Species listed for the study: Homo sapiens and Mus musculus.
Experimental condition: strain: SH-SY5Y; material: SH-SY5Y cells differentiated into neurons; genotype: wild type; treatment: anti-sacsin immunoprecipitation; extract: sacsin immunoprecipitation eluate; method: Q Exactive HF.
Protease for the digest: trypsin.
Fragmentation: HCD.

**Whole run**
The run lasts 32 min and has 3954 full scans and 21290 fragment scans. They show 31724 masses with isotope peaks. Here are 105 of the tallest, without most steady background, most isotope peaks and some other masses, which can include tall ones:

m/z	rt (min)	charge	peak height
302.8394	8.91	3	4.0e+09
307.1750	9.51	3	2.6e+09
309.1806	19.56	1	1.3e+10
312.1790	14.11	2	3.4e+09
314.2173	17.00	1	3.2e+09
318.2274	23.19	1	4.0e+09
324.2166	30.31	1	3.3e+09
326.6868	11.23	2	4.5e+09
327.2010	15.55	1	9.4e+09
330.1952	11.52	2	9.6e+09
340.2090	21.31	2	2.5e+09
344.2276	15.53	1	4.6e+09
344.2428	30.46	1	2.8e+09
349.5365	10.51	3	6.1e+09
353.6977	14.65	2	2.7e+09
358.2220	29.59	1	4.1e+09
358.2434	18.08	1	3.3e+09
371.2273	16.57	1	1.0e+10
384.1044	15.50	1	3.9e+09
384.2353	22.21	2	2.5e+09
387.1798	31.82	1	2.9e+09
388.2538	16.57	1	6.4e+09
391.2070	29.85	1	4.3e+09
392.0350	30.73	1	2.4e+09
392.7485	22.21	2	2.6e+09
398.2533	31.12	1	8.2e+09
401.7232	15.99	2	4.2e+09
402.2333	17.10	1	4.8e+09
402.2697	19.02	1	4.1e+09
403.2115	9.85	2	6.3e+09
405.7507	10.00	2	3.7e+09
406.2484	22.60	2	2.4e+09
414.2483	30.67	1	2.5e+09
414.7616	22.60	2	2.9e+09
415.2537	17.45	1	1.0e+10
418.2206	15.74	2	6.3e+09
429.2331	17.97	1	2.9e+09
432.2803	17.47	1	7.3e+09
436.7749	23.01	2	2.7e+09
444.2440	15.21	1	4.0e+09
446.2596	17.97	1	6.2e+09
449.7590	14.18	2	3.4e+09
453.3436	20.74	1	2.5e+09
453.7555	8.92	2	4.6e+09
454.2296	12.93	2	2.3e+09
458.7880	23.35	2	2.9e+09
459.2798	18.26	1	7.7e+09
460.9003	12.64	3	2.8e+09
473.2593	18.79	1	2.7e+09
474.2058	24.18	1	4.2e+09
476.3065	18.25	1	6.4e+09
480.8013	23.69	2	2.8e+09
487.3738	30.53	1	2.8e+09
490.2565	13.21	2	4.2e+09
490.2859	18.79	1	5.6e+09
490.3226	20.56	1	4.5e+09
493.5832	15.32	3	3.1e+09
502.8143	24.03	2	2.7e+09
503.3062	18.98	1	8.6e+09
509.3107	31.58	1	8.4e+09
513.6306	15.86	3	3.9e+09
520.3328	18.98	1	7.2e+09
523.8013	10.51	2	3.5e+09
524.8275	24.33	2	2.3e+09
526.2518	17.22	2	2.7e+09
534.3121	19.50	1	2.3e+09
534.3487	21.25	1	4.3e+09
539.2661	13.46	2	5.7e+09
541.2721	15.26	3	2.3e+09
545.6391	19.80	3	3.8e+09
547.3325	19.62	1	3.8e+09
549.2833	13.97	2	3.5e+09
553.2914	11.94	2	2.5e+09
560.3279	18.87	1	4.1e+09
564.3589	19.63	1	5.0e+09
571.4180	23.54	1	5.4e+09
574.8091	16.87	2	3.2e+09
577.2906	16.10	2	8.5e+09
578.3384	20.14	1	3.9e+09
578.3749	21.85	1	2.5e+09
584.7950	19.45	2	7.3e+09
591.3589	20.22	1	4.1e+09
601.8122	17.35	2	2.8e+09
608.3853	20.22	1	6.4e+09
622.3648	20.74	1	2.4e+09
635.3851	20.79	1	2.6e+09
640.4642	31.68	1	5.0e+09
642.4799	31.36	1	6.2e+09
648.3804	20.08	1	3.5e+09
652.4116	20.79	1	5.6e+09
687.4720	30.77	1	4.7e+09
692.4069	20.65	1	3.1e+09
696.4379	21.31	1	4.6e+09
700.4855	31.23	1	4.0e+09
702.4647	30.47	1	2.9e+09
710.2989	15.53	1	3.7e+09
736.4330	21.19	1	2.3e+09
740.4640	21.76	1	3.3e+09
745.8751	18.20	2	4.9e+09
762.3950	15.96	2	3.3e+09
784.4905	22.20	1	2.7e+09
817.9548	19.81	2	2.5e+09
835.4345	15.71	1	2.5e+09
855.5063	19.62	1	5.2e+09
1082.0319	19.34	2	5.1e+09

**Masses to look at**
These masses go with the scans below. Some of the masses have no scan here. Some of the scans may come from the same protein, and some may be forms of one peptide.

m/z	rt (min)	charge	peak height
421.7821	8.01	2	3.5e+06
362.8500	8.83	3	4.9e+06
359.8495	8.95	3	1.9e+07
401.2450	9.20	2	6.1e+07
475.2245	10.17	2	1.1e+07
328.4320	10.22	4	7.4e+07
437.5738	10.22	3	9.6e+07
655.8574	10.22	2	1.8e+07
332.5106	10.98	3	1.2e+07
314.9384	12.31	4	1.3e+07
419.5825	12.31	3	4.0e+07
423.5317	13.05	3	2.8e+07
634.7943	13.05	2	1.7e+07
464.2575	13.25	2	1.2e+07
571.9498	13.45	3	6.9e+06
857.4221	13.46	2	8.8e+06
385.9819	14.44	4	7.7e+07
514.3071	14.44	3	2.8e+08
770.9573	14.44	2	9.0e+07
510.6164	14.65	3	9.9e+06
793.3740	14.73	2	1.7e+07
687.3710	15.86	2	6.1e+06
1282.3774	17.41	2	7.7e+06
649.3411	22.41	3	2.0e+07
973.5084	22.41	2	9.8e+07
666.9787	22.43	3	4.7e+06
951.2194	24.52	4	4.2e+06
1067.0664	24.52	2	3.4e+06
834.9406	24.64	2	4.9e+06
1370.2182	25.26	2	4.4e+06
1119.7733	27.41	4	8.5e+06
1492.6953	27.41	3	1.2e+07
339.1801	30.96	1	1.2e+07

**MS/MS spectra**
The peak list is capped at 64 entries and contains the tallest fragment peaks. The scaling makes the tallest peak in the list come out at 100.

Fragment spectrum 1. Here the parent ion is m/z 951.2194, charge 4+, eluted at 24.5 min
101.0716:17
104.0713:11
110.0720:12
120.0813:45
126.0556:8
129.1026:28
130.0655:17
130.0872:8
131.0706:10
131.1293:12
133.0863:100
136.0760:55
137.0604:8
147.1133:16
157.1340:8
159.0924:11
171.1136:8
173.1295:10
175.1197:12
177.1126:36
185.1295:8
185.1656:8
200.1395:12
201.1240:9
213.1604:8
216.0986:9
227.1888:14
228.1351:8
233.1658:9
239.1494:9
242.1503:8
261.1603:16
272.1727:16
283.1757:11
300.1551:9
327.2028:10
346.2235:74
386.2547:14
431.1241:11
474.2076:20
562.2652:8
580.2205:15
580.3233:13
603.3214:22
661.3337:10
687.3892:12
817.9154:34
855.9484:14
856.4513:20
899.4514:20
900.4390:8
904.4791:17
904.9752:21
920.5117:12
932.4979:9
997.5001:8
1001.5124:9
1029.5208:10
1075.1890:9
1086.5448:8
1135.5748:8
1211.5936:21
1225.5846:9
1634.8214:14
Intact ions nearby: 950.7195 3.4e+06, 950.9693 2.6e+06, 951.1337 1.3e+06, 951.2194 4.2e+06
Peak annotations: 147.1133 = y1 +K | 1634.8214 = y14 | 817.9154 = y14 2+ | 899.4514 = y15 2+ +Y | 1029.5208 = y17 2+ +FL | 216.0986 = b2 +NT | 562.2652 = b5 +FQA | 661.3337 = b6 +V | 129.1026 = y1-H2O | 130.0872 = y1-NH3 | 1001.5124 = b10-H2O | 101.0716 = imm Q | 110.0720 = imm H | 120.0813 = imm F | 136.0760 = imm Y
Proposed peptide: NTFQAVLASSDSSSYAIFLYPEDGLQFHTTFSKK as its M+2 isotope (confidence 60%)
Protein: Nidogen-1 (NID1, P14543), if the peptide is right

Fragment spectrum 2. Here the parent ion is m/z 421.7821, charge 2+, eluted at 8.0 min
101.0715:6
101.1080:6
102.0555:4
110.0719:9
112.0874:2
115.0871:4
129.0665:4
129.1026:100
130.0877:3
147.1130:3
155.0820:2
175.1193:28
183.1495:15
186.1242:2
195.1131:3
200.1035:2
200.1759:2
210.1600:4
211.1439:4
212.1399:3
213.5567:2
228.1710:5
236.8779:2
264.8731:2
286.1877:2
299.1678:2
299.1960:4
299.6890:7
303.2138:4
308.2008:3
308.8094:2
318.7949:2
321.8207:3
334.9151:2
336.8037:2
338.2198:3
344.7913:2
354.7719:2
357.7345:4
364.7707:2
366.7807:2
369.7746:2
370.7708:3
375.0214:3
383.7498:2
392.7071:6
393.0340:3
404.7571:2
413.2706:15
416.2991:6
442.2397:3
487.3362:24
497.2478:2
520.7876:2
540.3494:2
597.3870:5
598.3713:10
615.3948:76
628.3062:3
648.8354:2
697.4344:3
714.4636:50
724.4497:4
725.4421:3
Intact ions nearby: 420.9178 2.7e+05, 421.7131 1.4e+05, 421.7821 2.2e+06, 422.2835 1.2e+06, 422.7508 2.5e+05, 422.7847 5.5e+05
Peak annotations: 175.1193 = y1 +R | 303.2138 = y2 +K | 416.2991 = y3 +L | 487.3362 = y4 +A | 615.3948 = y5 +Q | 308.2008 = y5 2+ | 714.4636 = y6 +V | 357.7345 = y6 2+ | 228.1710 = b2 +KV | 540.3494 = b5 +QAL | 286.1877 = y2-NH3 | 598.3713 = y5-NH3 | 299.6890 = y5-NH3 2+ | 697.4344 = y6-NH3 | 210.1600 = b2-H2O | 211.1439 = b2-NH3 | 338.2198 = b3-H2O | 101.1080 = a1 | 200.1759 = a2 | 413.2706 = parent-NH3 2+ | 200.1035 = QA internal | 101.0715 = imm Q | 112.0874 = imm R-NH3
Proposed peptide: KVQALKR (confidence 99%)
Protein: Voltage-dependent calcium channel subunit alpha-2/delta-2 (CACNA2D2, Q9NY47)

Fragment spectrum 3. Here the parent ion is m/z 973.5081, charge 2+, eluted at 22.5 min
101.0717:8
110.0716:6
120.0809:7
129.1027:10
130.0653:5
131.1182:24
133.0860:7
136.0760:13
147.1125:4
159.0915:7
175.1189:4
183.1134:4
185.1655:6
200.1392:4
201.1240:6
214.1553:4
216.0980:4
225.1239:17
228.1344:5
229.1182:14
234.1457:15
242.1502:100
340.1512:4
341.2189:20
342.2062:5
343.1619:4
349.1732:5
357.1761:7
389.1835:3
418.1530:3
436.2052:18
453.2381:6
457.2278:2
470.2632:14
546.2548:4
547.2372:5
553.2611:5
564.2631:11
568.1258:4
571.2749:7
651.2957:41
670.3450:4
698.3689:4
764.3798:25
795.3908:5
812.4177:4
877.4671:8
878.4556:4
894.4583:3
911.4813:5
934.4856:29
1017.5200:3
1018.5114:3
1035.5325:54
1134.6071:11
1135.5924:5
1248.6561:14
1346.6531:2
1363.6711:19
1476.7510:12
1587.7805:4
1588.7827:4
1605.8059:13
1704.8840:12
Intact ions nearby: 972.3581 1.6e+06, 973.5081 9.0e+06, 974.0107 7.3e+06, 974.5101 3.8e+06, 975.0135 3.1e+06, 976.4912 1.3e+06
Peak annotations: 147.1125 = y1 +K | 234.1457 = y2 +S | 349.1732 = y3 +D | 436.2052 = y4 +S | 564.2631 = y5 +Q | 651.2957 = y6 +S | 764.3798 = y7 +L | 877.4671 = y8 +L | 934.4856 = y9 +G | 1035.5325 = y10 +T | 1134.6071 = y11 +V | 1248.6561 = y12 +N | 1363.6711 = y13 +D | 1476.7510 = y14 +L | 1605.8059 = y15 +E | 1704.8840 = y16 +V | 242.1502 = b2 +LQ | 341.2189 = b3 +V | 470.2632 = b4 +E | 698.3689 = b6 +LD | 812.4177 = b7 +N | 911.4813 = b8 +V | 129.1027 = y1-H2O | 546.2548 = y5-H2O | 547.2372 = y5-NH3 | 1017.5200 = y10-H2O | 1018.5114 = y10-NH3 | 1346.6531 = y13-NH3 | 1587.7805 = y15-H2O | 1588.7827 = y15-NH3 | 225.1239 = b2-NH3 | 453.2381 = b4-NH3 | 795.3908 = b7-NH3 | 894.4583 = b8-NH3 | 214.1553 = a2 | 183.1134 = VT-H2O internal | 200.1392 = QV-CO internal | 201.1240 = VT internal | 216.0980 = SQ internal | 228.1344 = QV internal | 229.1182 = VE internal | 343.1619 = LDN internal | 357.1761 = QVE internal | 457.2278 = VELD internal | 101.0717 = imm Q
Proposed peptide: LQVELDNVTGLLSQSDSK (confidence 99%)
Protein: Myosin-9 (MYH9, P35579)

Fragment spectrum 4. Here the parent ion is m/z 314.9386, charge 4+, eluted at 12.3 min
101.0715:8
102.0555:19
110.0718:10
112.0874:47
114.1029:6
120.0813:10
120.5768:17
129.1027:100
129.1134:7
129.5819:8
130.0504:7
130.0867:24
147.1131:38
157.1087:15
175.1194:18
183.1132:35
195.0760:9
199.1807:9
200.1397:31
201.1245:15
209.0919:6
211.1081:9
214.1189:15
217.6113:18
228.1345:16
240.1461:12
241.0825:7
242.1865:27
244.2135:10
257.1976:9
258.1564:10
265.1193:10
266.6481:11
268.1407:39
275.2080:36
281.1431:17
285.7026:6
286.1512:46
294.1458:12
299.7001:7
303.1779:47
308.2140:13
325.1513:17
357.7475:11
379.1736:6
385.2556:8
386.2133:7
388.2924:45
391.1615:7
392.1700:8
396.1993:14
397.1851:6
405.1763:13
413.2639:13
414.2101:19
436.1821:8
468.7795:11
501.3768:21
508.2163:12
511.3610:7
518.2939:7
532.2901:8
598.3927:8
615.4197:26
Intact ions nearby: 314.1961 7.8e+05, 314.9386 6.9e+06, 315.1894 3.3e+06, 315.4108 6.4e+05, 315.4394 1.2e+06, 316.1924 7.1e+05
Peak annotations: 147.1131 = y1 +K | 275.2080 = y2 +K | 388.2924 = y3 +L | 501.3768 = y4 +I | 615.4197 = y5 +N | 308.2140 = y5 2+ | 357.7475 = y6 2+ +V | 286.1512 = b2 +RE | 414.2101 = b3 +Q | 129.1027 = y1-H2O | 130.0867 = y1-NH3 | 257.1976 = y2-H2O | 598.3927 = y5-NH3 | 299.7001 = y5-NH3 2+ | 413.2639 = y7-H2O 2+ | 268.1407 = b2-H2O | 396.1993 = b3-H2O | 397.1851 = b3-NH3 | 129.1134 = a1 | 258.1564 = a2 | 386.2133 = a3 | 101.0715 = imm Q | 102.0555 = imm E | 112.0874 = imm R-NH3
Proposed peptide: REQEVNILKK (confidence 99%)
Protein: Myosin-9 (MYH9, P35579)

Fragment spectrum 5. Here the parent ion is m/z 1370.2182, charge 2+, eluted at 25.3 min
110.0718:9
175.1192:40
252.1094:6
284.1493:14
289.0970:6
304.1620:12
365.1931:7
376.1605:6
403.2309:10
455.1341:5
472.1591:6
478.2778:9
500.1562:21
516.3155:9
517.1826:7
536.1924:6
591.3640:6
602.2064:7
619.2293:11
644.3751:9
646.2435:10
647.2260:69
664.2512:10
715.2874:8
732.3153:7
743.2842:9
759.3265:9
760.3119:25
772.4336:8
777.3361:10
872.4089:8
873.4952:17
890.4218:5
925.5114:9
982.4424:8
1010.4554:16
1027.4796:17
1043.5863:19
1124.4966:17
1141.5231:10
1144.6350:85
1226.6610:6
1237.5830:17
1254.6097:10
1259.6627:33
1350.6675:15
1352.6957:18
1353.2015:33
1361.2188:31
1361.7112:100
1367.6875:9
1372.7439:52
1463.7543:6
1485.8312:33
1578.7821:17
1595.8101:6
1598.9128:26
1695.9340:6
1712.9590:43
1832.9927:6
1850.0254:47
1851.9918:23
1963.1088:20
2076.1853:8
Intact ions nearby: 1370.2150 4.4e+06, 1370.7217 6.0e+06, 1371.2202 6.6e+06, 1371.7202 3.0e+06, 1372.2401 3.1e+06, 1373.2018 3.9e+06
Peak annotations: 175.1192 = y1 +R | 304.1620 = y2 +E | 403.2309 = y3 +V | 516.3155 = y4 +L | 644.3751 = y5 +Q | 772.4336 = y6 +Q | 1043.5863 = y9 +GIT | 1144.6350 = y10 +T | 1259.6627 = y11 +D | 1372.7439 = y12 +L | 1485.8312 = y13 +I | 1598.9128 = y14 +L | 1712.9590 = y15 +N | 1850.0254 = y16 +H | 925.5114 = y16 2+ | 1963.1088 = y17 +L | 2076.1853 = y18 +L | 289.0970 = b2 +QC(+57.02) | 517.1826 = b4 +NN | 664.2512 = b5 +F | 777.3361 = b6 +L | 890.4218 = b7 +L | 1027.4796 = b8 +H | 1141.5231 = b9 +N | 1254.6097 = b10 +L | 1367.6875 = b11 +I | 1595.8101 = b13 +LD | 1695.9340 = y15-NH3 | 1832.9927 = y16-NH3 | 500.1562 = b4-NH3 | 646.2435 = b5-H2O | 647.2260 = b5-NH3 | 759.3265 = b6-H2O | 760.3119 = b6-NH3 | 872.4089 = b7-H2O | 1010.4554 = b8-NH3 | 1124.4966 = b9-NH3 | 1237.5830 = b10-NH3 | 1350.6675 = b11-NH3 | 1463.7543 = b12-NH3 | 1578.7821 = b13-NH3 | 1361.2188 = parent-H2O 2+ | 1361.7112 = parent-NH3 2+ | 252.1094 = HN internal | 365.1931 = LHN internal | 376.1605 = NNF internal | 478.2778 = LLHN internal | 536.1924 = C(+57.02)NNF internal | 110.0718 = imm H
Proposed peptide: QC(+57.02)NNFLLHNLILDTGITQQLVER (confidence 99%)
Protein: Voltage-dependent calcium channel subunit alpha-2/delta-2 (CACNA2D2, Q9NY47)

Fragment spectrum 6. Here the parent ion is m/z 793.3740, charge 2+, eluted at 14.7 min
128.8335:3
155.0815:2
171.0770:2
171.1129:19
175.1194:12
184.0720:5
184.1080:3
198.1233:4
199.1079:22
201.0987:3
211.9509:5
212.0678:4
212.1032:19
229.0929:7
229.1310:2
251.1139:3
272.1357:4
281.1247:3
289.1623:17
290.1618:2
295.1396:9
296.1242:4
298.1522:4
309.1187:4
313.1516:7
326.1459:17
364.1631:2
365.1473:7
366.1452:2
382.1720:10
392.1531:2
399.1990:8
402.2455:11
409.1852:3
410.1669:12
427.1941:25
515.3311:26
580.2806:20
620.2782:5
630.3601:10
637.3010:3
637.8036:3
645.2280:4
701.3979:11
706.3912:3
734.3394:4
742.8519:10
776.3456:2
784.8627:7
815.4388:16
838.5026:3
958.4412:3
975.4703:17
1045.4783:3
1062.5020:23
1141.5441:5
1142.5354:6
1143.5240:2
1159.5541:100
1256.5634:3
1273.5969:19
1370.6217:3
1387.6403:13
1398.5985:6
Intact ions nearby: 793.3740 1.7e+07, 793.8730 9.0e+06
Peak annotations: 175.1194 = y1 +R | 289.1623 = y2 +N | 402.2455 = y3 +I | 515.3311 = y4 +L | 630.3601 = y5 +D | 701.3979 = y6 +A | 815.4388 = y7 +N | 975.4703 = y8 +C(+57.02) | 1062.5020 = y9 +S | 1159.5541 = y10 +P | 580.2806 = y10 2+ | 1273.5969 = y11 +N | 637.3010 = y11 2+ | 1387.6403 = y12 +N | 742.8519 = y13 2+ +P | 199.1079 = b2 +TP | 313.1516 = b3 +N | 427.1941 = b4 +N | 272.1357 = y2-NH3 | 958.4412 = y8-NH3 | 1045.4783 = y9-NH3 | 1141.5441 = y10-H2O | 1142.5354 = y10-NH3 | 1256.5634 = y11-NH3 | 1370.6217 = y12-NH3 | 734.3394 = y13-NH3 2+ | 295.1396 = b3-H2O | 296.1242 = b3-NH3 | 409.1852 = b4-H2O | 410.1669 = b4-NH3 | 171.1129 = a2 | 399.1990 = a4 | 784.8627 = parent-NH3 2+ | 184.1080 = PN-CO internal | 201.0987 = NN-CO internal | 212.1032 = PN internal | 229.0929 = NN internal | 326.1459 = PNN internal | 645.2280 = PSC(+57.02)NAD internal | 637.8036 = y11 2+ 13C
Proposed peptide: TPNNPSC(+57.02)NADLINR (confidence 99%)
Protein: Voltage-dependent calcium channel subunit alpha-2/delta-1 (CACNA2D1, P54289)

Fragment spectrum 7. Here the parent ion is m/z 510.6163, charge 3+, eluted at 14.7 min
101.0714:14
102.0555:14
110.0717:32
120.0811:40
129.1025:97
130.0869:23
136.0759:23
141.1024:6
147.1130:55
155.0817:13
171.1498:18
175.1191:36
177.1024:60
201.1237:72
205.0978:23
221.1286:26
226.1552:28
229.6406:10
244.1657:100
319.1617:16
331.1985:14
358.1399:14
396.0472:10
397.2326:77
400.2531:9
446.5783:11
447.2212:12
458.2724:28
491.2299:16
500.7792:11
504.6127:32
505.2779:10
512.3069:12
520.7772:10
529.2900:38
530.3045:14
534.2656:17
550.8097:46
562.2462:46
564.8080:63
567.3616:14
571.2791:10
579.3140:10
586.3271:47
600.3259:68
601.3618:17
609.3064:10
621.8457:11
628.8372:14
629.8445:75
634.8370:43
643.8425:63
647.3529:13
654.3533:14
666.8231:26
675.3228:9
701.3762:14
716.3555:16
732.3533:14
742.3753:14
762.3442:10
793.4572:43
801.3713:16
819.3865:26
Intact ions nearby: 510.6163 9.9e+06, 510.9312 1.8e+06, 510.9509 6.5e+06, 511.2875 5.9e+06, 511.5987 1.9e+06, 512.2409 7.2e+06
Peak annotations: 147.1130 = y1 +K | 244.1657 = y2 +P | 331.1985 = y3 +S | 500.7792 = b7 2+ | 529.2900 = b8 2+ +G | 564.8080 = b9 2+ +A | 600.3259 = b10 2+ +A | 643.8425 = b11 2+ +S | 129.1025 = y1-H2O | 130.0869 = y1-NH3 | 226.1552 = y2-H2O | 579.3140 = b4-NH3 | 742.3753 = b5-NH3 | 520.7772 = b8-NH3 2+ | 634.8370 = b11-H2O 2+ | 504.6127 = parent-H2O 3+ | 101.0714 = imm Q | 136.0759 = imm Y
Proposed peptide: RRPWYIQGAASPK (confidence 99%)
Protein: Voltage-dependent calcium channel subunit alpha-2/delta-1 (CACNA2D1, P54289)

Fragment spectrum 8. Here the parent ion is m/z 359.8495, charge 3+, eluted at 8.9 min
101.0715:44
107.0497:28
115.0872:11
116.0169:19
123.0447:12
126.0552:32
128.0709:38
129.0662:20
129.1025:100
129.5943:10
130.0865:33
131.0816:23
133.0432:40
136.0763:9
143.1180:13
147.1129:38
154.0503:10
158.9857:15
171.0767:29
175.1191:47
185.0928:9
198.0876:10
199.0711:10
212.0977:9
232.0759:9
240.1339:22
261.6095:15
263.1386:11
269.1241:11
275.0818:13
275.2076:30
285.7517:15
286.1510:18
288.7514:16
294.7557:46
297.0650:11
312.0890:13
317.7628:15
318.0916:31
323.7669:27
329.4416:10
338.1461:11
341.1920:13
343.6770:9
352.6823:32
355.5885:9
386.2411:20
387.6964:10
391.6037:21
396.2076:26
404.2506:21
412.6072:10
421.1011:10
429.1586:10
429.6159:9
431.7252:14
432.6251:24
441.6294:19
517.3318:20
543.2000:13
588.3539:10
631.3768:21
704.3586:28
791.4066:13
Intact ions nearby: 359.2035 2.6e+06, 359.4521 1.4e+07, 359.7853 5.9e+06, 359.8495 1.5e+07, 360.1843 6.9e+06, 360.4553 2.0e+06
Peak annotations: 147.1129 = y1 +K | 275.2076 = y2 +K | 404.2506 = y3 +E | 517.3318 = y4 +L | 631.3768 = y5 +N | 791.4066 = y6 +C(+57.02) | 396.2076 = y6 2+ | 431.7252 = y7 2+ +A | 129.1025 = y1-H2O | 130.0865 = y1-NH3 | 129.5943 = y2-NH3 2+ | 386.2411 = y3-H2O | 387.6964 = y6-NH3 2+ | 198.0876 = b2-H2O | 199.0711 = b2-NH3 | 269.1241 = b3-H2O | 429.1586 = b4-H2O | 543.2000 = b5-H2O | 101.0715 = a1 | 133.0432 = imm C(cam)
Proposed peptide: QSAC(+57.02)NLEKK (confidence 99%)
Protein: Myosin-9 (MYH9, P35579)

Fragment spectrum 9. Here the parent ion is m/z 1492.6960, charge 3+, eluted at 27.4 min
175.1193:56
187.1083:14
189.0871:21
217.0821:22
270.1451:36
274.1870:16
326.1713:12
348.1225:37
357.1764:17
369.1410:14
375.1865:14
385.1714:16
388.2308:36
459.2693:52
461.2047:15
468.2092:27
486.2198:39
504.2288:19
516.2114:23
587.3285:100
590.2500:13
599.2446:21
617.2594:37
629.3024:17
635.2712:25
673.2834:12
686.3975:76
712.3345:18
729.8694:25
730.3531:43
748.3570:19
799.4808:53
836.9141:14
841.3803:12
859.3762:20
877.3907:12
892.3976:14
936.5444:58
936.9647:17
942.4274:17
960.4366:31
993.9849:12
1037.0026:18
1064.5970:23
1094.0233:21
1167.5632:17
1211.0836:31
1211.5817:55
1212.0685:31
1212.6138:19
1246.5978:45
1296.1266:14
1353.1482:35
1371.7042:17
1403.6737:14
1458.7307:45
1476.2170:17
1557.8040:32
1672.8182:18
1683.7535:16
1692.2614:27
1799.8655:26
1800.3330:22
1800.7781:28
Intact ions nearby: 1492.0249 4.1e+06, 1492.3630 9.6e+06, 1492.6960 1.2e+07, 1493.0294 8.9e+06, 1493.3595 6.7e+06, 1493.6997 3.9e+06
Peak annotations: 175.1193 = y1 +R | 274.1870 = y2 +V | 388.2308 = y3 +N | 459.2693 = y4 +A | 587.3285 = y5 +Q | 686.3975 = y6 +V | 799.4808 = y7 +L | 936.5444 = y8 +H | 1064.5970 = y9 +Q | 1371.7042 = y11 +C(+57.02)F | 1458.7307 = y12 +S | 729.8694 = y12 2+ | 1557.8040 = y13 +V | 1672.8182 = y14 +D | 836.9141 = y14 2+ | 1037.0026 = y18 2+ | 1094.0233 = y19 2+ +N | 1167.5632 = y20 2+ +F | 1211.0836 = y21 2+ +S | 1246.5978 = y22 2+ +A | 1296.1266 = y23 2+ +V | 1353.1482 = y24 2+ +N | 1476.2170 = y26 2+ +FV | 1692.2614 = y30 2+ | 189.0871 = b2 +TS | 375.1865 = b4 +VS | 504.2288 = b5 +E | 635.2712 = b6 +M | 748.3570 = b7 +L | 877.3907 = b8 +E | 1683.7535 = y30-NH3 2+ | 270.1451 = b3-H2O | 357.1764 = b4-H2O | 486.2198 = b5-H2O | 617.2594 = b6-H2O | 730.3531 = b7-H2O | 859.3762 = b8-H2O | 960.4366 = b9-H2O | 187.1083 = SV internal | 217.0821 = SE internal | 348.1225 = SEM internal | 461.2047 = SEML internal | 1211.5817 = y21 2+ 13C
Proposed peptide: TSVSEMLETLSDDDFVNVASFNSNAQDVSC(+57.02)FQHLVQANVR as its M+2 isotope (confidence 99%)
Protein: Voltage-dependent calcium channel subunit alpha-2/delta-1 (CACNA2D1, P54289)

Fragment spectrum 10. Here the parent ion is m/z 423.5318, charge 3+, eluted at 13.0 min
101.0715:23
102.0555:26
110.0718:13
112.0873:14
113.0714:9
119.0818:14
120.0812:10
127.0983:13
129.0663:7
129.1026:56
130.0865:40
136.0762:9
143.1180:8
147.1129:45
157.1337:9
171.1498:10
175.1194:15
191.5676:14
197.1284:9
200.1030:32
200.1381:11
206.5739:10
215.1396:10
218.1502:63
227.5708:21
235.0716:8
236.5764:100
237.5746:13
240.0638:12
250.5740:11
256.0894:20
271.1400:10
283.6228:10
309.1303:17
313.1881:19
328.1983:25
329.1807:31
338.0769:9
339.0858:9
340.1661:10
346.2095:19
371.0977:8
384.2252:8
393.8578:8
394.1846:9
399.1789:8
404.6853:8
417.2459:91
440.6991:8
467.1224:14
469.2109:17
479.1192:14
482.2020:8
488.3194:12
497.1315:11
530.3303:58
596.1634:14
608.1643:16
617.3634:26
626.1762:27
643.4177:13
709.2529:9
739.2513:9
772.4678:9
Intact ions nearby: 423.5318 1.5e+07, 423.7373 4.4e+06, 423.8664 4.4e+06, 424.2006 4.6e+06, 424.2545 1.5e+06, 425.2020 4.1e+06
Peak annotations: 147.1129 = y1 +K | 218.1502 = y2 +A | 346.2095 = y3 +Q | 417.2459 = y4 +A | 530.3303 = y5 +L | 643.4177 = y6 +I | 497.1315 = b4 | 626.1762 = b5 +E | 739.2513 = b6 +I | 129.1026 = y1-H2O | 130.0865 = y1-NH3 | 200.1381 = y2-H2O | 328.1983 = y3-H2O | 329.1807 = y3-NH3 | 479.1192 = b4-H2O | 240.0638 = b4-H2O 2+ | 608.1643 = b5-H2O | 271.1400 = AQA internal | 313.1881 = LAQ internal | 384.2252 = LAQA internal | 101.0715 = imm Q | 102.0555 = imm E | 112.0873 = imm R-NH3
Proposed peptide: ASREEILAQAK with an iron(III) ion in place of three protons (+52.911 Da) (unlocalised) (confidence 90%)
Protein: Myosin-9 (MYH9, P35579)

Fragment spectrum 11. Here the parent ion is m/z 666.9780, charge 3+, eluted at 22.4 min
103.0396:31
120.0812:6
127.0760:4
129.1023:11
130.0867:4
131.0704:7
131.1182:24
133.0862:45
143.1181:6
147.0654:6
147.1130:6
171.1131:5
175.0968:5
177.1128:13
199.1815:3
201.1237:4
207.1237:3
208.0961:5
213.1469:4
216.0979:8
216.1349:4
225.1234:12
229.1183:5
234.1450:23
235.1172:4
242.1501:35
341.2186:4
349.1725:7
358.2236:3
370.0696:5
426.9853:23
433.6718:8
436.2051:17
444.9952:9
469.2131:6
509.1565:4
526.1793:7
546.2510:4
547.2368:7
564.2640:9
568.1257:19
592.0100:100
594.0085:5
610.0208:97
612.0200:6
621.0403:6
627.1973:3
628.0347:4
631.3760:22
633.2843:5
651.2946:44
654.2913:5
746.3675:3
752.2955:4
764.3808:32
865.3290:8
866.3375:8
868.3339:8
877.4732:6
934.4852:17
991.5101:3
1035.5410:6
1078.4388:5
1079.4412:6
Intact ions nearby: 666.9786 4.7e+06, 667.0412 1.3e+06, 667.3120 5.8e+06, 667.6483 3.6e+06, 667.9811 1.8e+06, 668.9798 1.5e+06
Relative to scan 3, the neutral mass is about 52.91 Da heavier. Shared peaks include scan 3's y2, y3, y4, y5, y6, y7, y9 and y10. Moved by the same mass: that scan's b7 to 865.3290.
Peak annotations: 147.1130 = y1 +K | 234.1450 = y2 +S | 349.1725 = y3 +D | 436.2051 = y4 +S | 564.2640 = y5 +Q | 651.2946 = y6 +S | 764.3808 = y7 +L | 934.4852 = y9 +GL | 1035.5410 = y10 +T | 242.1501 = b2 +LQ | 341.2186 = b3 +V | 865.3290 = b7 | 129.1023 = y1-H2O | 130.0867 = y1-NH3 | 216.1349 = y2-H2O | 546.2510 = y5-H2O | 547.2368 = y5-NH3 | 633.2843 = y6-H2O | 746.3675 = y7-H2O | 225.1234 = b2-NH3 | 866.3375 = b7 13C
Proposed peptide: LQVELDNVTGLLSQSDSK plus an iron(III) ion in place of three protons (+52.911 Da), site not determined (confidence 90%)
Protein: Myosin-9 (MYH9, P35579)

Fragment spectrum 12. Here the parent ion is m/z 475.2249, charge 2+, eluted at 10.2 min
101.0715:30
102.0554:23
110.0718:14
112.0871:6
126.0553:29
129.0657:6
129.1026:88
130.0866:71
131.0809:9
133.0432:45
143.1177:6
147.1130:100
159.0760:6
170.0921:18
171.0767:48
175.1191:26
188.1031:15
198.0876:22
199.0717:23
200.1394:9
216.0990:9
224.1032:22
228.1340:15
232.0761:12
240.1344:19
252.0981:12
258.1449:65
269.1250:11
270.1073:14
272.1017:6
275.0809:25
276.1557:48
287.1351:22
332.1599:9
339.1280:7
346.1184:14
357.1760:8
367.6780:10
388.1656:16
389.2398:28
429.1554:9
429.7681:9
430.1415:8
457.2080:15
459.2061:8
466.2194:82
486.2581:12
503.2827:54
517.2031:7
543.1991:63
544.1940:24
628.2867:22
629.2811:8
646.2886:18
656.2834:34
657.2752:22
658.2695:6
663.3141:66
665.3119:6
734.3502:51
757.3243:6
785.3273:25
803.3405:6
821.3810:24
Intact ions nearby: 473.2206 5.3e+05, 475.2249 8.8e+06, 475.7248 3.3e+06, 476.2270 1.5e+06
Compared with scan 8, the neutral mass is about 128.09 Da lighter. The peaks in common include scan 8's y1. Moved by the same mass, divided by the ion's charge: that scan's y3 to 276.1557 (y2 here), y4 to 389.2398 (y3 here), y5 to 503.2827 (y4 here), y6 to 663.3141 (y5 here), y6 2+ to 332.1599 (y5 2+ here).
Peak annotations: 147.1130 = y1 +K | 276.1557 = y2 +E | 389.2398 = y3 +L | 503.2827 = y4 +N | 663.3141 = y5 +C(+57.02) | 332.1599 = y5 2+ | 734.3502 = y6 +A | 367.6780 = y6 2+ | 821.3810 = y7 +S | 216.0990 = b2 +QS | 287.1351 = b3 +A | 803.3405 = b7 | 129.1026 = y1-H2O | 130.0866 = y1-NH3 | 258.1449 = y2-H2O | 486.2581 = y4-NH3 | 646.2886 = y5-NH3 | 198.0876 = b2-H2O | 199.0717 = b2-NH3 | 269.1250 = b3-H2O | 270.1073 = b3-NH3 | 429.1554 = b4-H2O | 430.1415 = b4-NH3 | 543.1991 = b5-H2O | 656.2834 = b6-H2O | 785.3273 = b7-H2O | 101.0715 = a1 | 188.1031 = a2 | 466.2194 = parent-H2O 2+ | 131.0809 = SA-CO internal | 159.0760 = SA internal | 200.1394 = NL-CO internal | 228.1340 = NL internal | 232.0761 = AC(+57.02) internal | 275.0809 = C(+57.02)N internal | 346.1184 = AC(+57.02)N internal | 357.1760 = NLE internal | 388.1656 = C(+57.02)NL internal | 459.2061 = AC(+57.02)NL internal | 102.0554 = imm E | 133.0432 = imm C(cam)
Proposed peptide: QSAC(+57.02)NLEK (confidence 99%)
Protein: Myosin-9 (MYH9, P35579)

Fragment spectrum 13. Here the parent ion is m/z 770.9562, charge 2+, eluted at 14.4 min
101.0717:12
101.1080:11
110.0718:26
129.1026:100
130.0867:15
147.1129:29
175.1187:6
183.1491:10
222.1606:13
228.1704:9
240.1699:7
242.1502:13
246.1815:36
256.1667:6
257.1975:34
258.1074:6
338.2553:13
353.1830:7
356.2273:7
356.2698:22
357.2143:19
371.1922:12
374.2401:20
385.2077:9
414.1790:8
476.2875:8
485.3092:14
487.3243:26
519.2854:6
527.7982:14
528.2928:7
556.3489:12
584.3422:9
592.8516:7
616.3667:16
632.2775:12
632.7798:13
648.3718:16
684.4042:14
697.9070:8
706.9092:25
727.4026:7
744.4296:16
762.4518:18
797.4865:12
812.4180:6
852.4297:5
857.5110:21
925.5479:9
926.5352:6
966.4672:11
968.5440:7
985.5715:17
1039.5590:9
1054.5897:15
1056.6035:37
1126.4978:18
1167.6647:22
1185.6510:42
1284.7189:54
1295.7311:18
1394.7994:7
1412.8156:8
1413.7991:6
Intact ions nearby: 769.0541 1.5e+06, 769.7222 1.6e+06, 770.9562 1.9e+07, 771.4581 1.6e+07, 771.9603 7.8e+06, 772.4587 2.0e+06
Peak annotations: 147.1129 = y1 +K | 246.1815 = y2 +V | 374.2401 = y3 +Q | 487.3243 = y4 +L | 616.3667 = y5 +E | 744.4296 = y6 +Q | 857.5110 = y7 +L | 985.5715 = y8 +Q | 1056.6035 = y9 +A | 1185.6510 = y10 +E | 1284.7189 = y11 +V | 1412.8156 = y12 +K | 706.9092 = y12 2+ | 257.1975 = b2 +KK | 356.2698 = b3 +V | 485.3092 = b4 +E | 556.3489 = b5 +A | 684.4042 = b6 +Q | 797.4865 = b7 +L | 925.5479 = b8 +Q | 1054.5897 = b9 +E | 527.7982 = b9 2+ | 1167.6647 = b10 +L | 584.3422 = b10 2+ | 1295.7311 = b11 +Q | 648.3718 = b11 2+ | 1394.7994 = b12 +V | 697.9070 = b12 2+ | 129.1026 = y1-H2O | 130.0867 = y1-NH3 | 228.1704 = y2-H2O | 356.2273 = y3-H2O | 357.2143 = y3-NH3 | 727.4026 = y6-NH3 | 968.5440 = y8-NH3 | 240.1699 = b2-NH3 | 338.2553 = b3-H2O | 519.2854 = b9-NH3 2+ | 101.1080 = a1 | 762.4518 = parent-NH3 2+ | 242.1502 = QL internal | 258.1074 = QE internal | 353.1830 = LQE-H2O internal | 371.1922 = LQE internal | 101.0717 = imm Q
Proposed peptide: KKVEAQLQELQVK (confidence 99%)
Protein: Myosin-9 (MYH9, P35579)

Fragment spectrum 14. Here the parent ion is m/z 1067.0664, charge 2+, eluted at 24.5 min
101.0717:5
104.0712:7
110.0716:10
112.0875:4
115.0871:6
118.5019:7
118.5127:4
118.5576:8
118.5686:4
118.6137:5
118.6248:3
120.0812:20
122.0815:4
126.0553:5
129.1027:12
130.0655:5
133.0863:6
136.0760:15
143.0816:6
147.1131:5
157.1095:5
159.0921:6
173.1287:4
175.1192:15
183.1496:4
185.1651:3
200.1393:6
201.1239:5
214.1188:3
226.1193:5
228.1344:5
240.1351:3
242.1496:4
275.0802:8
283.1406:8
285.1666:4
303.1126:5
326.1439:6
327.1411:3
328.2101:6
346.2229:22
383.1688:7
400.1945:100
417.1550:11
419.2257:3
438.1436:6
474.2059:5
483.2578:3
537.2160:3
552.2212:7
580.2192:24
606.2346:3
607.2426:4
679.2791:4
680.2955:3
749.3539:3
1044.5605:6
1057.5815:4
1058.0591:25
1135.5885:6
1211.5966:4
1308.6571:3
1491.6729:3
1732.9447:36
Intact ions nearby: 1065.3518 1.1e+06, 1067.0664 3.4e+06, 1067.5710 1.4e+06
Peak annotations: none
Proposed peptide: no reliable match

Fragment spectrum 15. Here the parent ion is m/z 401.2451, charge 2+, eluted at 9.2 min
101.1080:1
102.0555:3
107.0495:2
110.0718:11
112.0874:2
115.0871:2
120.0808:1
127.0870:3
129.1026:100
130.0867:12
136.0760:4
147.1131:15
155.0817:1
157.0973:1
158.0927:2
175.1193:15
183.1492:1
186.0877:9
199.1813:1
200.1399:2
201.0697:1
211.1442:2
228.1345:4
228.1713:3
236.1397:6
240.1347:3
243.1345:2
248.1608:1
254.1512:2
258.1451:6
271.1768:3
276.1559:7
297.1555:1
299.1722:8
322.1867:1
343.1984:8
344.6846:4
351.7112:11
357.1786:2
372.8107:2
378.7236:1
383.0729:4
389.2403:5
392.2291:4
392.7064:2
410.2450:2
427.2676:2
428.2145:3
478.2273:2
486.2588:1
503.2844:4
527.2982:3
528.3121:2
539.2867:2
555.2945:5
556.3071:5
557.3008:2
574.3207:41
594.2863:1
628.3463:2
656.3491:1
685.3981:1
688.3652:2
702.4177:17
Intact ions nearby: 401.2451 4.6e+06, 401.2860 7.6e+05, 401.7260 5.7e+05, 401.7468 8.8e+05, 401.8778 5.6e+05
Peak annotations: 147.1131 = y1 +K | 276.1559 = y2 +E | 389.2403 = y3 +L | 503.2844 = y4 +N | 574.3207 = y5 +A | 702.4177 = y6 +K | 351.7112 = y6 2+ | 228.1713 = b2 +VK | 129.1026 = y1-H2O | 130.0867 = y1-NH3 | 258.1451 = y2-H2O | 486.2588 = y4-NH3 | 556.3071 = y5-H2O | 343.1984 = y6-NH3 2+ | 211.1442 = b2-NH3 | 299.1722 = ANL internal | 357.1786 = NLE internal | 427.2676 = KANL internal | 428.2145 = ANLE internal | 101.1080 = imm K | 102.0555 = imm E
Proposed peptide: VKANLEK (confidence 99%)
Protein: Myosin-9 (MYH9, P35579)

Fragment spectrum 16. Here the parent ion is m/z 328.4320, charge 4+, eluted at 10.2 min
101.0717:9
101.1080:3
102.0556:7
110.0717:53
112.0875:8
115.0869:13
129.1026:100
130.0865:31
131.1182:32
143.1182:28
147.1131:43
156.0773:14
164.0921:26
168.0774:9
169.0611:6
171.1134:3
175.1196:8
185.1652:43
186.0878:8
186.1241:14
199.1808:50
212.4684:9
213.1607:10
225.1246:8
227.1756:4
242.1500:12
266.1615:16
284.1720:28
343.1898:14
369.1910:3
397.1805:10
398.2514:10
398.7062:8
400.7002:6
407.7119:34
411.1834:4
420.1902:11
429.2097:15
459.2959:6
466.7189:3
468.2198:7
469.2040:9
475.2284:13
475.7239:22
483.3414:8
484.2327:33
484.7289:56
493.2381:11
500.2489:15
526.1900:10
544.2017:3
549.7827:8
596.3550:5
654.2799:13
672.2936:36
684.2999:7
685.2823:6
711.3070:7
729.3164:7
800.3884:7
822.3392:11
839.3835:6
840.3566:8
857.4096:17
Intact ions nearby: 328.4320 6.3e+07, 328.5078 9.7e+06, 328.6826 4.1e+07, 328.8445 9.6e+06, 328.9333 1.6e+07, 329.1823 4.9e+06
Peak annotations: 147.1131 = y1 +K | 284.1720 = y2 +H | 500.2489 = y4 +SE | 672.2936 = y6 +GD | 800.3884 = y7 +K | 400.7002 = y7 2+ | 857.4096 = y8 +G | 429.2097 = y8 2+ | 493.2381 = y9 2+ +Q | 549.7827 = y10 2+ +L | 213.1607 = b2 +VL | 129.1026 = y1-H2O | 130.0865 = y1-NH3 | 266.1615 = y2-H2O | 654.2799 = y6-H2O | 484.2327 = y9-H2O 2+ | 484.7289 = y9-NH3 2+ | 185.1652 = a2 | 186.0878 = QG internal | 186.1241 = GK internal | 199.1808 = LL-CO internal | 227.1756 = LL internal | 242.1500 = LQ internal | 101.0717 = imm Q | 101.1080 = imm K | 102.0556 = imm E | 110.0717 = imm H
Proposed peptide: VLLQGKGDSEHK (confidence 99%)
Protein: Myosin-9 (MYH9, P35579)

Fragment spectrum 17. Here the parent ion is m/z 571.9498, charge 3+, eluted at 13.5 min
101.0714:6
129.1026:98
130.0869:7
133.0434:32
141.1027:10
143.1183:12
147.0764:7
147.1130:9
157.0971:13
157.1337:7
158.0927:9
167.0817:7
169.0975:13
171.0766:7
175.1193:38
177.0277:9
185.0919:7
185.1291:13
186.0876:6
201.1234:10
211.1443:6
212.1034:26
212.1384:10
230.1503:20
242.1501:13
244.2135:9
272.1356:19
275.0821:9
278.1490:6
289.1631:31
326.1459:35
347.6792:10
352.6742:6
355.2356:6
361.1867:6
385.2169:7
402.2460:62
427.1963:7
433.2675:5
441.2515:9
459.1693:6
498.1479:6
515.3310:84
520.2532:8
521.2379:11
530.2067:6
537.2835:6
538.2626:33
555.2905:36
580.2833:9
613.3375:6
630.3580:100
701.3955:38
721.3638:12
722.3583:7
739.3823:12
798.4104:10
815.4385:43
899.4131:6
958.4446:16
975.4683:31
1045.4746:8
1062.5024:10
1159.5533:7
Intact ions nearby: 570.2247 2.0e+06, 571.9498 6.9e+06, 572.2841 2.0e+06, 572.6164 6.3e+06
Against scan 6, the neutral mass is about 128.09 Da heavier. Recurring here: that scan's y4, y5, y6, y7, y8, y9, y10 and y10 2+. Shifted by that mass: scan 6's b3 to 441.2515 (b4 here), b4 to 555.2905 (b5 here).
Peak annotations: 175.1193 = y1 +R | 289.1631 = y2 +N | 402.2460 = y3 +I | 515.3310 = y4 +L | 630.3580 = y5 +D | 701.3955 = y6 +A | 815.4385 = y7 +N | 975.4683 = y8 +C(+57.02) | 1062.5024 = y9 +S | 1159.5533 = y10 +P | 580.2833 = y10 2+ | 230.1503 = b2 +KT | 441.2515 = b4 +PN | 555.2905 = b5 +N | 278.1490 = b5 2+ | 739.3823 = b7 +PS | 899.4131 = b8 +C(+57.02) | 158.0927 = y1-NH3 | 272.1356 = y2-NH3 | 385.2169 = y3-NH3 | 613.3375 = y5-NH3 | 798.4104 = y7-NH3 | 958.4446 = y8-NH3 | 1045.4746 = y9-NH3 | 212.1384 = b2-H2O | 537.2835 = b5-H2O | 538.2626 = b5-NH3 | 721.3638 = b7-H2O | 361.1867 = b7-H2O 2+ | 157.0971 = PS-CO internal | 167.0817 = PS-H2O internal | 185.0919 = PS internal | 186.0876 = NA internal | 212.1034 = PN internal | 275.0821 = C(+57.02)N internal | 326.1459 = PNN internal | 427.1963 = TPNN internal | 459.1693 = NPSC(+57.02) internal | 530.2067 = PSC(+57.02)NA internal | 133.0434 = imm C(cam)
Proposed peptide: KTPNNPSC(+57.02)NADLINR (confidence 99%)
Protein: Voltage-dependent calcium channel subunit alpha-2/delta-1 (CACNA2D1, P54289)

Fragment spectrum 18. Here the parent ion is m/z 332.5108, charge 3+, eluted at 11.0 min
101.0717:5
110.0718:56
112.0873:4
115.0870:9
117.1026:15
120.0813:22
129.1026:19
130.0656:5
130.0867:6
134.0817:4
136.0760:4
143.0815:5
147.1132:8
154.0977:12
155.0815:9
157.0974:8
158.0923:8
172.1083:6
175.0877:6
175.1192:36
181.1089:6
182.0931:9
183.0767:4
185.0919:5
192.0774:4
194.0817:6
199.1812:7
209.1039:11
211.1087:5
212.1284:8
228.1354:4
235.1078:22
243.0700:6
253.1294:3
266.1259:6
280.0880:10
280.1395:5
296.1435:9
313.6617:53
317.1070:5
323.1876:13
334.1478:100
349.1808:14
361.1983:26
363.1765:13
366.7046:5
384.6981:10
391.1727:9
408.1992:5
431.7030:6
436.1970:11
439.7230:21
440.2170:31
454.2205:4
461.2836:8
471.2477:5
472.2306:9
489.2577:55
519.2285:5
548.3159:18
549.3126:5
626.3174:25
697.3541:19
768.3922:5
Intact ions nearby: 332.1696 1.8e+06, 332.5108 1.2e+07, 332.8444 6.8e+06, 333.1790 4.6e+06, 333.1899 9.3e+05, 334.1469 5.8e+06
Peak annotations: 175.1192 = y1 +R | 361.1983 = y2 +W | 489.2577 = y3 +Q | 626.3174 = y4 +H | 313.6617 = y4 2+ | 697.3541 = y5 +A | 349.1808 = y5 2+ | 768.3922 = y6 +A | 384.6981 = y6 2+ | 228.1354 = b2 +VQ | 158.0923 = y1-NH3 | 471.2477 = y3-H2O | 472.2306 = y3-NH3 | 440.2170 = y7-NH3 2+ | 211.1087 = b2-NH3 | 115.0870 = AA-CO internal | 143.0815 = AA internal | 181.1089 = AH-CO internal | 209.1039 = AH internal | 266.1259 = HQ internal | 280.1395 = AAH internal | 408.1992 = QAAH internal | 101.0717 = imm Q | 110.0718 = imm H | 112.0873 = imm R-NH3
Proposed peptide: VQAAHQWR (confidence 99%)
Protein: Voltage-dependent calcium channel subunit alpha-2/delta-1 (CACNA2D1, P54289)

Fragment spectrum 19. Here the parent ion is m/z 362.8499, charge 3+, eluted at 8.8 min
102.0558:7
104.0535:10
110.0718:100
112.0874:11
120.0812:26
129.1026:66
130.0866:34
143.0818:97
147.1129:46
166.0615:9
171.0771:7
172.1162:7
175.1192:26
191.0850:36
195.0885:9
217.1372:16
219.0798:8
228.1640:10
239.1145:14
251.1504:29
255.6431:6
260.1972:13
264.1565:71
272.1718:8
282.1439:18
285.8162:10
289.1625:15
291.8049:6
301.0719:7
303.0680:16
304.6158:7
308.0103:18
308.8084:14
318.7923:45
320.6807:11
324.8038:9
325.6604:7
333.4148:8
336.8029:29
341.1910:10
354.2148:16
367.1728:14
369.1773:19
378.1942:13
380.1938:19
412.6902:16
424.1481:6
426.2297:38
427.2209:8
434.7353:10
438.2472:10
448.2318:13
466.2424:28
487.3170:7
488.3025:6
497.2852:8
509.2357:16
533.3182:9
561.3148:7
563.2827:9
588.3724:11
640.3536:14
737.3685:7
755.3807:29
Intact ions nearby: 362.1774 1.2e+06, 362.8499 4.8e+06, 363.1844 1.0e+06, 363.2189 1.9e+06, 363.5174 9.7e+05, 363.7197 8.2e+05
Peak annotations: 147.1129 = y1 +K | 341.1910 = y3 +GH | 640.3536 = y6 +GNK | 320.6807 = y6 2+ | 755.3807 = y7 +D | 378.1942 = y7 2+ | 434.7353 = y8 2+ +I | 219.0798 = b2 +SM | 129.1026 = y1-H2O | 130.0866 = y1-NH3 | 737.3685 = y7-H2O | 191.0850 = a2 | 104.0535 = imm M | 110.0718 = imm H
Proposed peptide: SMIDGNKGHK (confidence 98%)
Protein: Voltage-dependent calcium channel subunit alpha-2/delta-2 (CACNA2D2, Q9NY47)

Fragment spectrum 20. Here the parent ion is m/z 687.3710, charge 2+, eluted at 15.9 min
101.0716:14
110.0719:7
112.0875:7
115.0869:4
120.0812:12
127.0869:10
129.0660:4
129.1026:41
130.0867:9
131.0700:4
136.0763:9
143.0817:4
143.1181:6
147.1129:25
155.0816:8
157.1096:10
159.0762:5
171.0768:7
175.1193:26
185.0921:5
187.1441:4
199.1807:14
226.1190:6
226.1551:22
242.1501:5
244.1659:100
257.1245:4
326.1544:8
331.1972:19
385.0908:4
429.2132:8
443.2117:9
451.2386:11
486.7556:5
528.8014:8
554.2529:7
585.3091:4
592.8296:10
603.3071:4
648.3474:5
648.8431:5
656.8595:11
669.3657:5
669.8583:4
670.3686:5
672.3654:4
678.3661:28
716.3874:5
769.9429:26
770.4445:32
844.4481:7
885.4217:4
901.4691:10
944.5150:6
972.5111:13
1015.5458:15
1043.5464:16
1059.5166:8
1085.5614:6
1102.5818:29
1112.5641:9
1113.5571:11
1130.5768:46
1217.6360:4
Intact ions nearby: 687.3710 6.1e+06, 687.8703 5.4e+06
Compared with scan 7, this peptide measures about 156.10 Da lighter. Shared peaks include that scan's y1, y2 and y3. Moved by the same mass, divided by the ion's charge: that scan's b8 2+ to 451.2386 (b7 2+ here), b9 2+ to 486.7556 (b8 2+ here).
Peak annotations: 147.1129 = y1 +K | 244.1659 = y2 +P | 331.1972 = y3 +S | 1217.6360 = y11 | 603.3071 = b4 | 716.3874 = b5 +I | 844.4481 = b6 +Q | 901.4691 = b7 +G | 451.2386 = b7 2+ | 972.5111 = b8 +A | 486.7556 = b8 2+ | 1043.5464 = b9 +A | 1130.5768 = b10 +S | 129.1026 = y1-H2O | 130.0867 = y1-NH3 | 226.1551 = y2-H2O | 1102.5818 = y10-H2O | 1112.5641 = b10-H2O | 1113.5571 = b10-NH3 | 944.5150 = a8 | 1015.5458 = a9 | 678.3661 = parent-H2O 2+ | 115.0869 = AA-CO internal | 129.0660 = GA internal | 143.0817 = AA internal | 159.0762 = AS internal | 185.0921 = SP internal | 242.1501 = IQ internal | 257.1245 = QGA internal | 101.0716 = imm Q | 112.0875 = imm R-NH3 | 136.0763 = imm Y
Proposed peptide: RPWYIQGAASPK (confidence 99%)
Protein: Voltage-dependent calcium channel subunit alpha-2/delta-1 (CACNA2D1, P54289)

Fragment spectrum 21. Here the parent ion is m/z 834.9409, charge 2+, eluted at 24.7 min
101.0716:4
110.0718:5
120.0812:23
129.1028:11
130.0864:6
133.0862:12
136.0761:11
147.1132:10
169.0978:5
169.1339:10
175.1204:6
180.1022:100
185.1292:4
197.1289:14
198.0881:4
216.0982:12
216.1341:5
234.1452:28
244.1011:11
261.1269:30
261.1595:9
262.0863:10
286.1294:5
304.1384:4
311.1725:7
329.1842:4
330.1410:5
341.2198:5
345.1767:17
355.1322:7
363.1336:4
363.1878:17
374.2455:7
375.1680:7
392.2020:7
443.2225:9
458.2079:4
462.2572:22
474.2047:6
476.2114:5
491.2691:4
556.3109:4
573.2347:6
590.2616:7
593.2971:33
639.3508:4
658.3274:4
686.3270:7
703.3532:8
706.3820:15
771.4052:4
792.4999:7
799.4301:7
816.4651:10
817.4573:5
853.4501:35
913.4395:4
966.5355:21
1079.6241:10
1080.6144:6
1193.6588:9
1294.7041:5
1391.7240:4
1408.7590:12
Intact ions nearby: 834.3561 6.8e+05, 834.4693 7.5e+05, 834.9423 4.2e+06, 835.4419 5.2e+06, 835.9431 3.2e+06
Peak annotations: 147.1132 = y1 +K | 234.1452 = y2 +S | 363.1878 = y3 +E | 462.2572 = y4 +V | 593.2971 = y5 +M | 706.3820 = y6 +I | 853.4501 = y7 +F | 966.5355 = y8 +I | 1079.6241 = y9 +L | 1193.6588 = y10 +N | 1294.7041 = y11 +T | 1408.7590 = y12 +N | 261.1269 = b2 +LM(+15.99) | 375.1680 = b3 +N | 590.2616 = b5 +TN | 129.1028 = y1-H2O | 130.0864 = y1-NH3 | 216.1341 = y2-H2O | 345.1767 = y3-H2O | 639.3508 = y11-NH3 2+ | 1391.7240 = y12-NH3 | 197.1289 = b2-CH4SO | 311.1725 = b3-CH4SO | 458.2079 = b4-H2O | 573.2347 = b5-NH3 | 198.0881 = NT-H2O internal | 216.0982 = NT internal | 261.1595 = IF internal | 262.0863 = M(+15.99)N internal | 329.1842 = TNL internal | 330.1410 = NTN internal | 341.2198 = NLI internal | 363.1336 = M(+15.99)NT internal | 374.2455 = LIF internal | 392.2020 = FIM internal | 443.2225 = NTNL internal | 491.2691 = FIMV internal | 120.0812 = imm F
Proposed peptide: LM(+15.99)NTNLIFIMVESK (confidence 99%)
Protein: Voltage-dependent calcium channel subunit alpha-2/delta-1 (CACNA2D1, P54289)

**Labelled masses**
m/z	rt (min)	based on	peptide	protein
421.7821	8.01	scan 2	KVQALKR	CACNA2D2
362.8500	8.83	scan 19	SMIDGNKGHK	CACNA2D2
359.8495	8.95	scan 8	QSAC(+57.02)NLEKK	MYH9
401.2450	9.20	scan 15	VKANLEK	MYH9
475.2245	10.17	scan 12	QSAC(+57.02)NLEK	MYH9
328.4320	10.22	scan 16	VLLQGKGDSEHK	MYH9
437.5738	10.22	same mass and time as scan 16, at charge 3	VLLQGKGDSEHK	MYH9
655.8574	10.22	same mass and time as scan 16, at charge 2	VLLQGKGDSEHK	MYH9
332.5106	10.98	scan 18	VQAAHQWR	CACNA2D1
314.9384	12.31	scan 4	REQEVNILKK	MYH9
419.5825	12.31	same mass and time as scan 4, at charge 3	REQEVNILKK	MYH9
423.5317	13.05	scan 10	ASREEILAQAK and an iron(III) ion in place of three protons (+52.911 Da), position not fixed by the fragments	MYH9
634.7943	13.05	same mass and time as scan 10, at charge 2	ASREEILAQAK + an iron(III) ion in place of three protons (+52.911 Da) (site open)	MYH9
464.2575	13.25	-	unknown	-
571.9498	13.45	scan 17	KTPNNPSC(+57.02)NADLINR	CACNA2D1
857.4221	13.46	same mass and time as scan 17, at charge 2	KTPNNPSC(+57.02)NADLINR	CACNA2D1
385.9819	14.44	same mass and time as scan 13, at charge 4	KKVEAQLQELQVK	MYH9
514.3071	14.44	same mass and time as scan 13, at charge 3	KKVEAQLQELQVK	MYH9
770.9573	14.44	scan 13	KKVEAQLQELQVK	MYH9
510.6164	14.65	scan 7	RRPWYIQGAASPK	CACNA2D1
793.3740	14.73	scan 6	TPNNPSC(+57.02)NADLINR	CACNA2D1
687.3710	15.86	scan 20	RPWYIQGAASPK	CACNA2D1
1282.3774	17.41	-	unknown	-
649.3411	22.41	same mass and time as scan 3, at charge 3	LQVELDNVTGLLSQSDSK	MYH9
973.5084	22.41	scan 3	LQVELDNVTGLLSQSDSK	MYH9
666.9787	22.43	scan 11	LQVELDNVTGLLSQSDSK with an iron(III) ion in place of three protons (+52.911 Da) (unlocalised)	MYH9
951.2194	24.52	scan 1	NTFQAVLASSDSSSYAIFLYPEDGLQFHTTFSKK as its M+2 isotope (uncertain)	NID1, if the peptide is right
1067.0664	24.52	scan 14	unknown	-
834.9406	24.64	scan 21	LM(+15.99)NTNLIFIMVESK	CACNA2D1
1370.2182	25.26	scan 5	QC(+57.02)NNFLLHNLILDTGITQQLVER	CACNA2D2
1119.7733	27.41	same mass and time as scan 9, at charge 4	TSVSEMLETLSDDDFVNVASFNSNAQDVSC(+57.02)FQHLVQANVR as its M+2 isotope	CACNA2D1
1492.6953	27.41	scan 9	TSVSEMLETLSDDDFVNVASFNSNAQDVSC(+57.02)FQHLVQANVR as its M+2 isotope	CACNA2D1
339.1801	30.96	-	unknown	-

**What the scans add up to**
- Scans 2, 5 and 19: 3 peptides of Voltage-dependent calcium channel subunit alpha-2/delta-2 (CACNA2D2, Q9NY47). These scans cover residues 130-136, 595-604 and 721-743 of its 1150 residues.
- Scans 3, 4, 8, 10, 11, 12, 13, 15 and 16: 8 peptides of Myosin-9 (MYH9, P35579). These scans cover residues 1165-1174, 1211-1217, 1235-1246, 1248-1260, 1278-1295, 1434-1442 and 1659-1669 of its 1960 residues.
- Scans 6, 7, 9, 17, 18, 20 and 21: 7 peptides of Voltage-dependent calcium channel subunit alpha-2/delta-1 (CACNA2D1, P54289). These scans cover residues 107-114, 240-252, 274-313, 690-704 and 1008-1021 of its 1103 residues.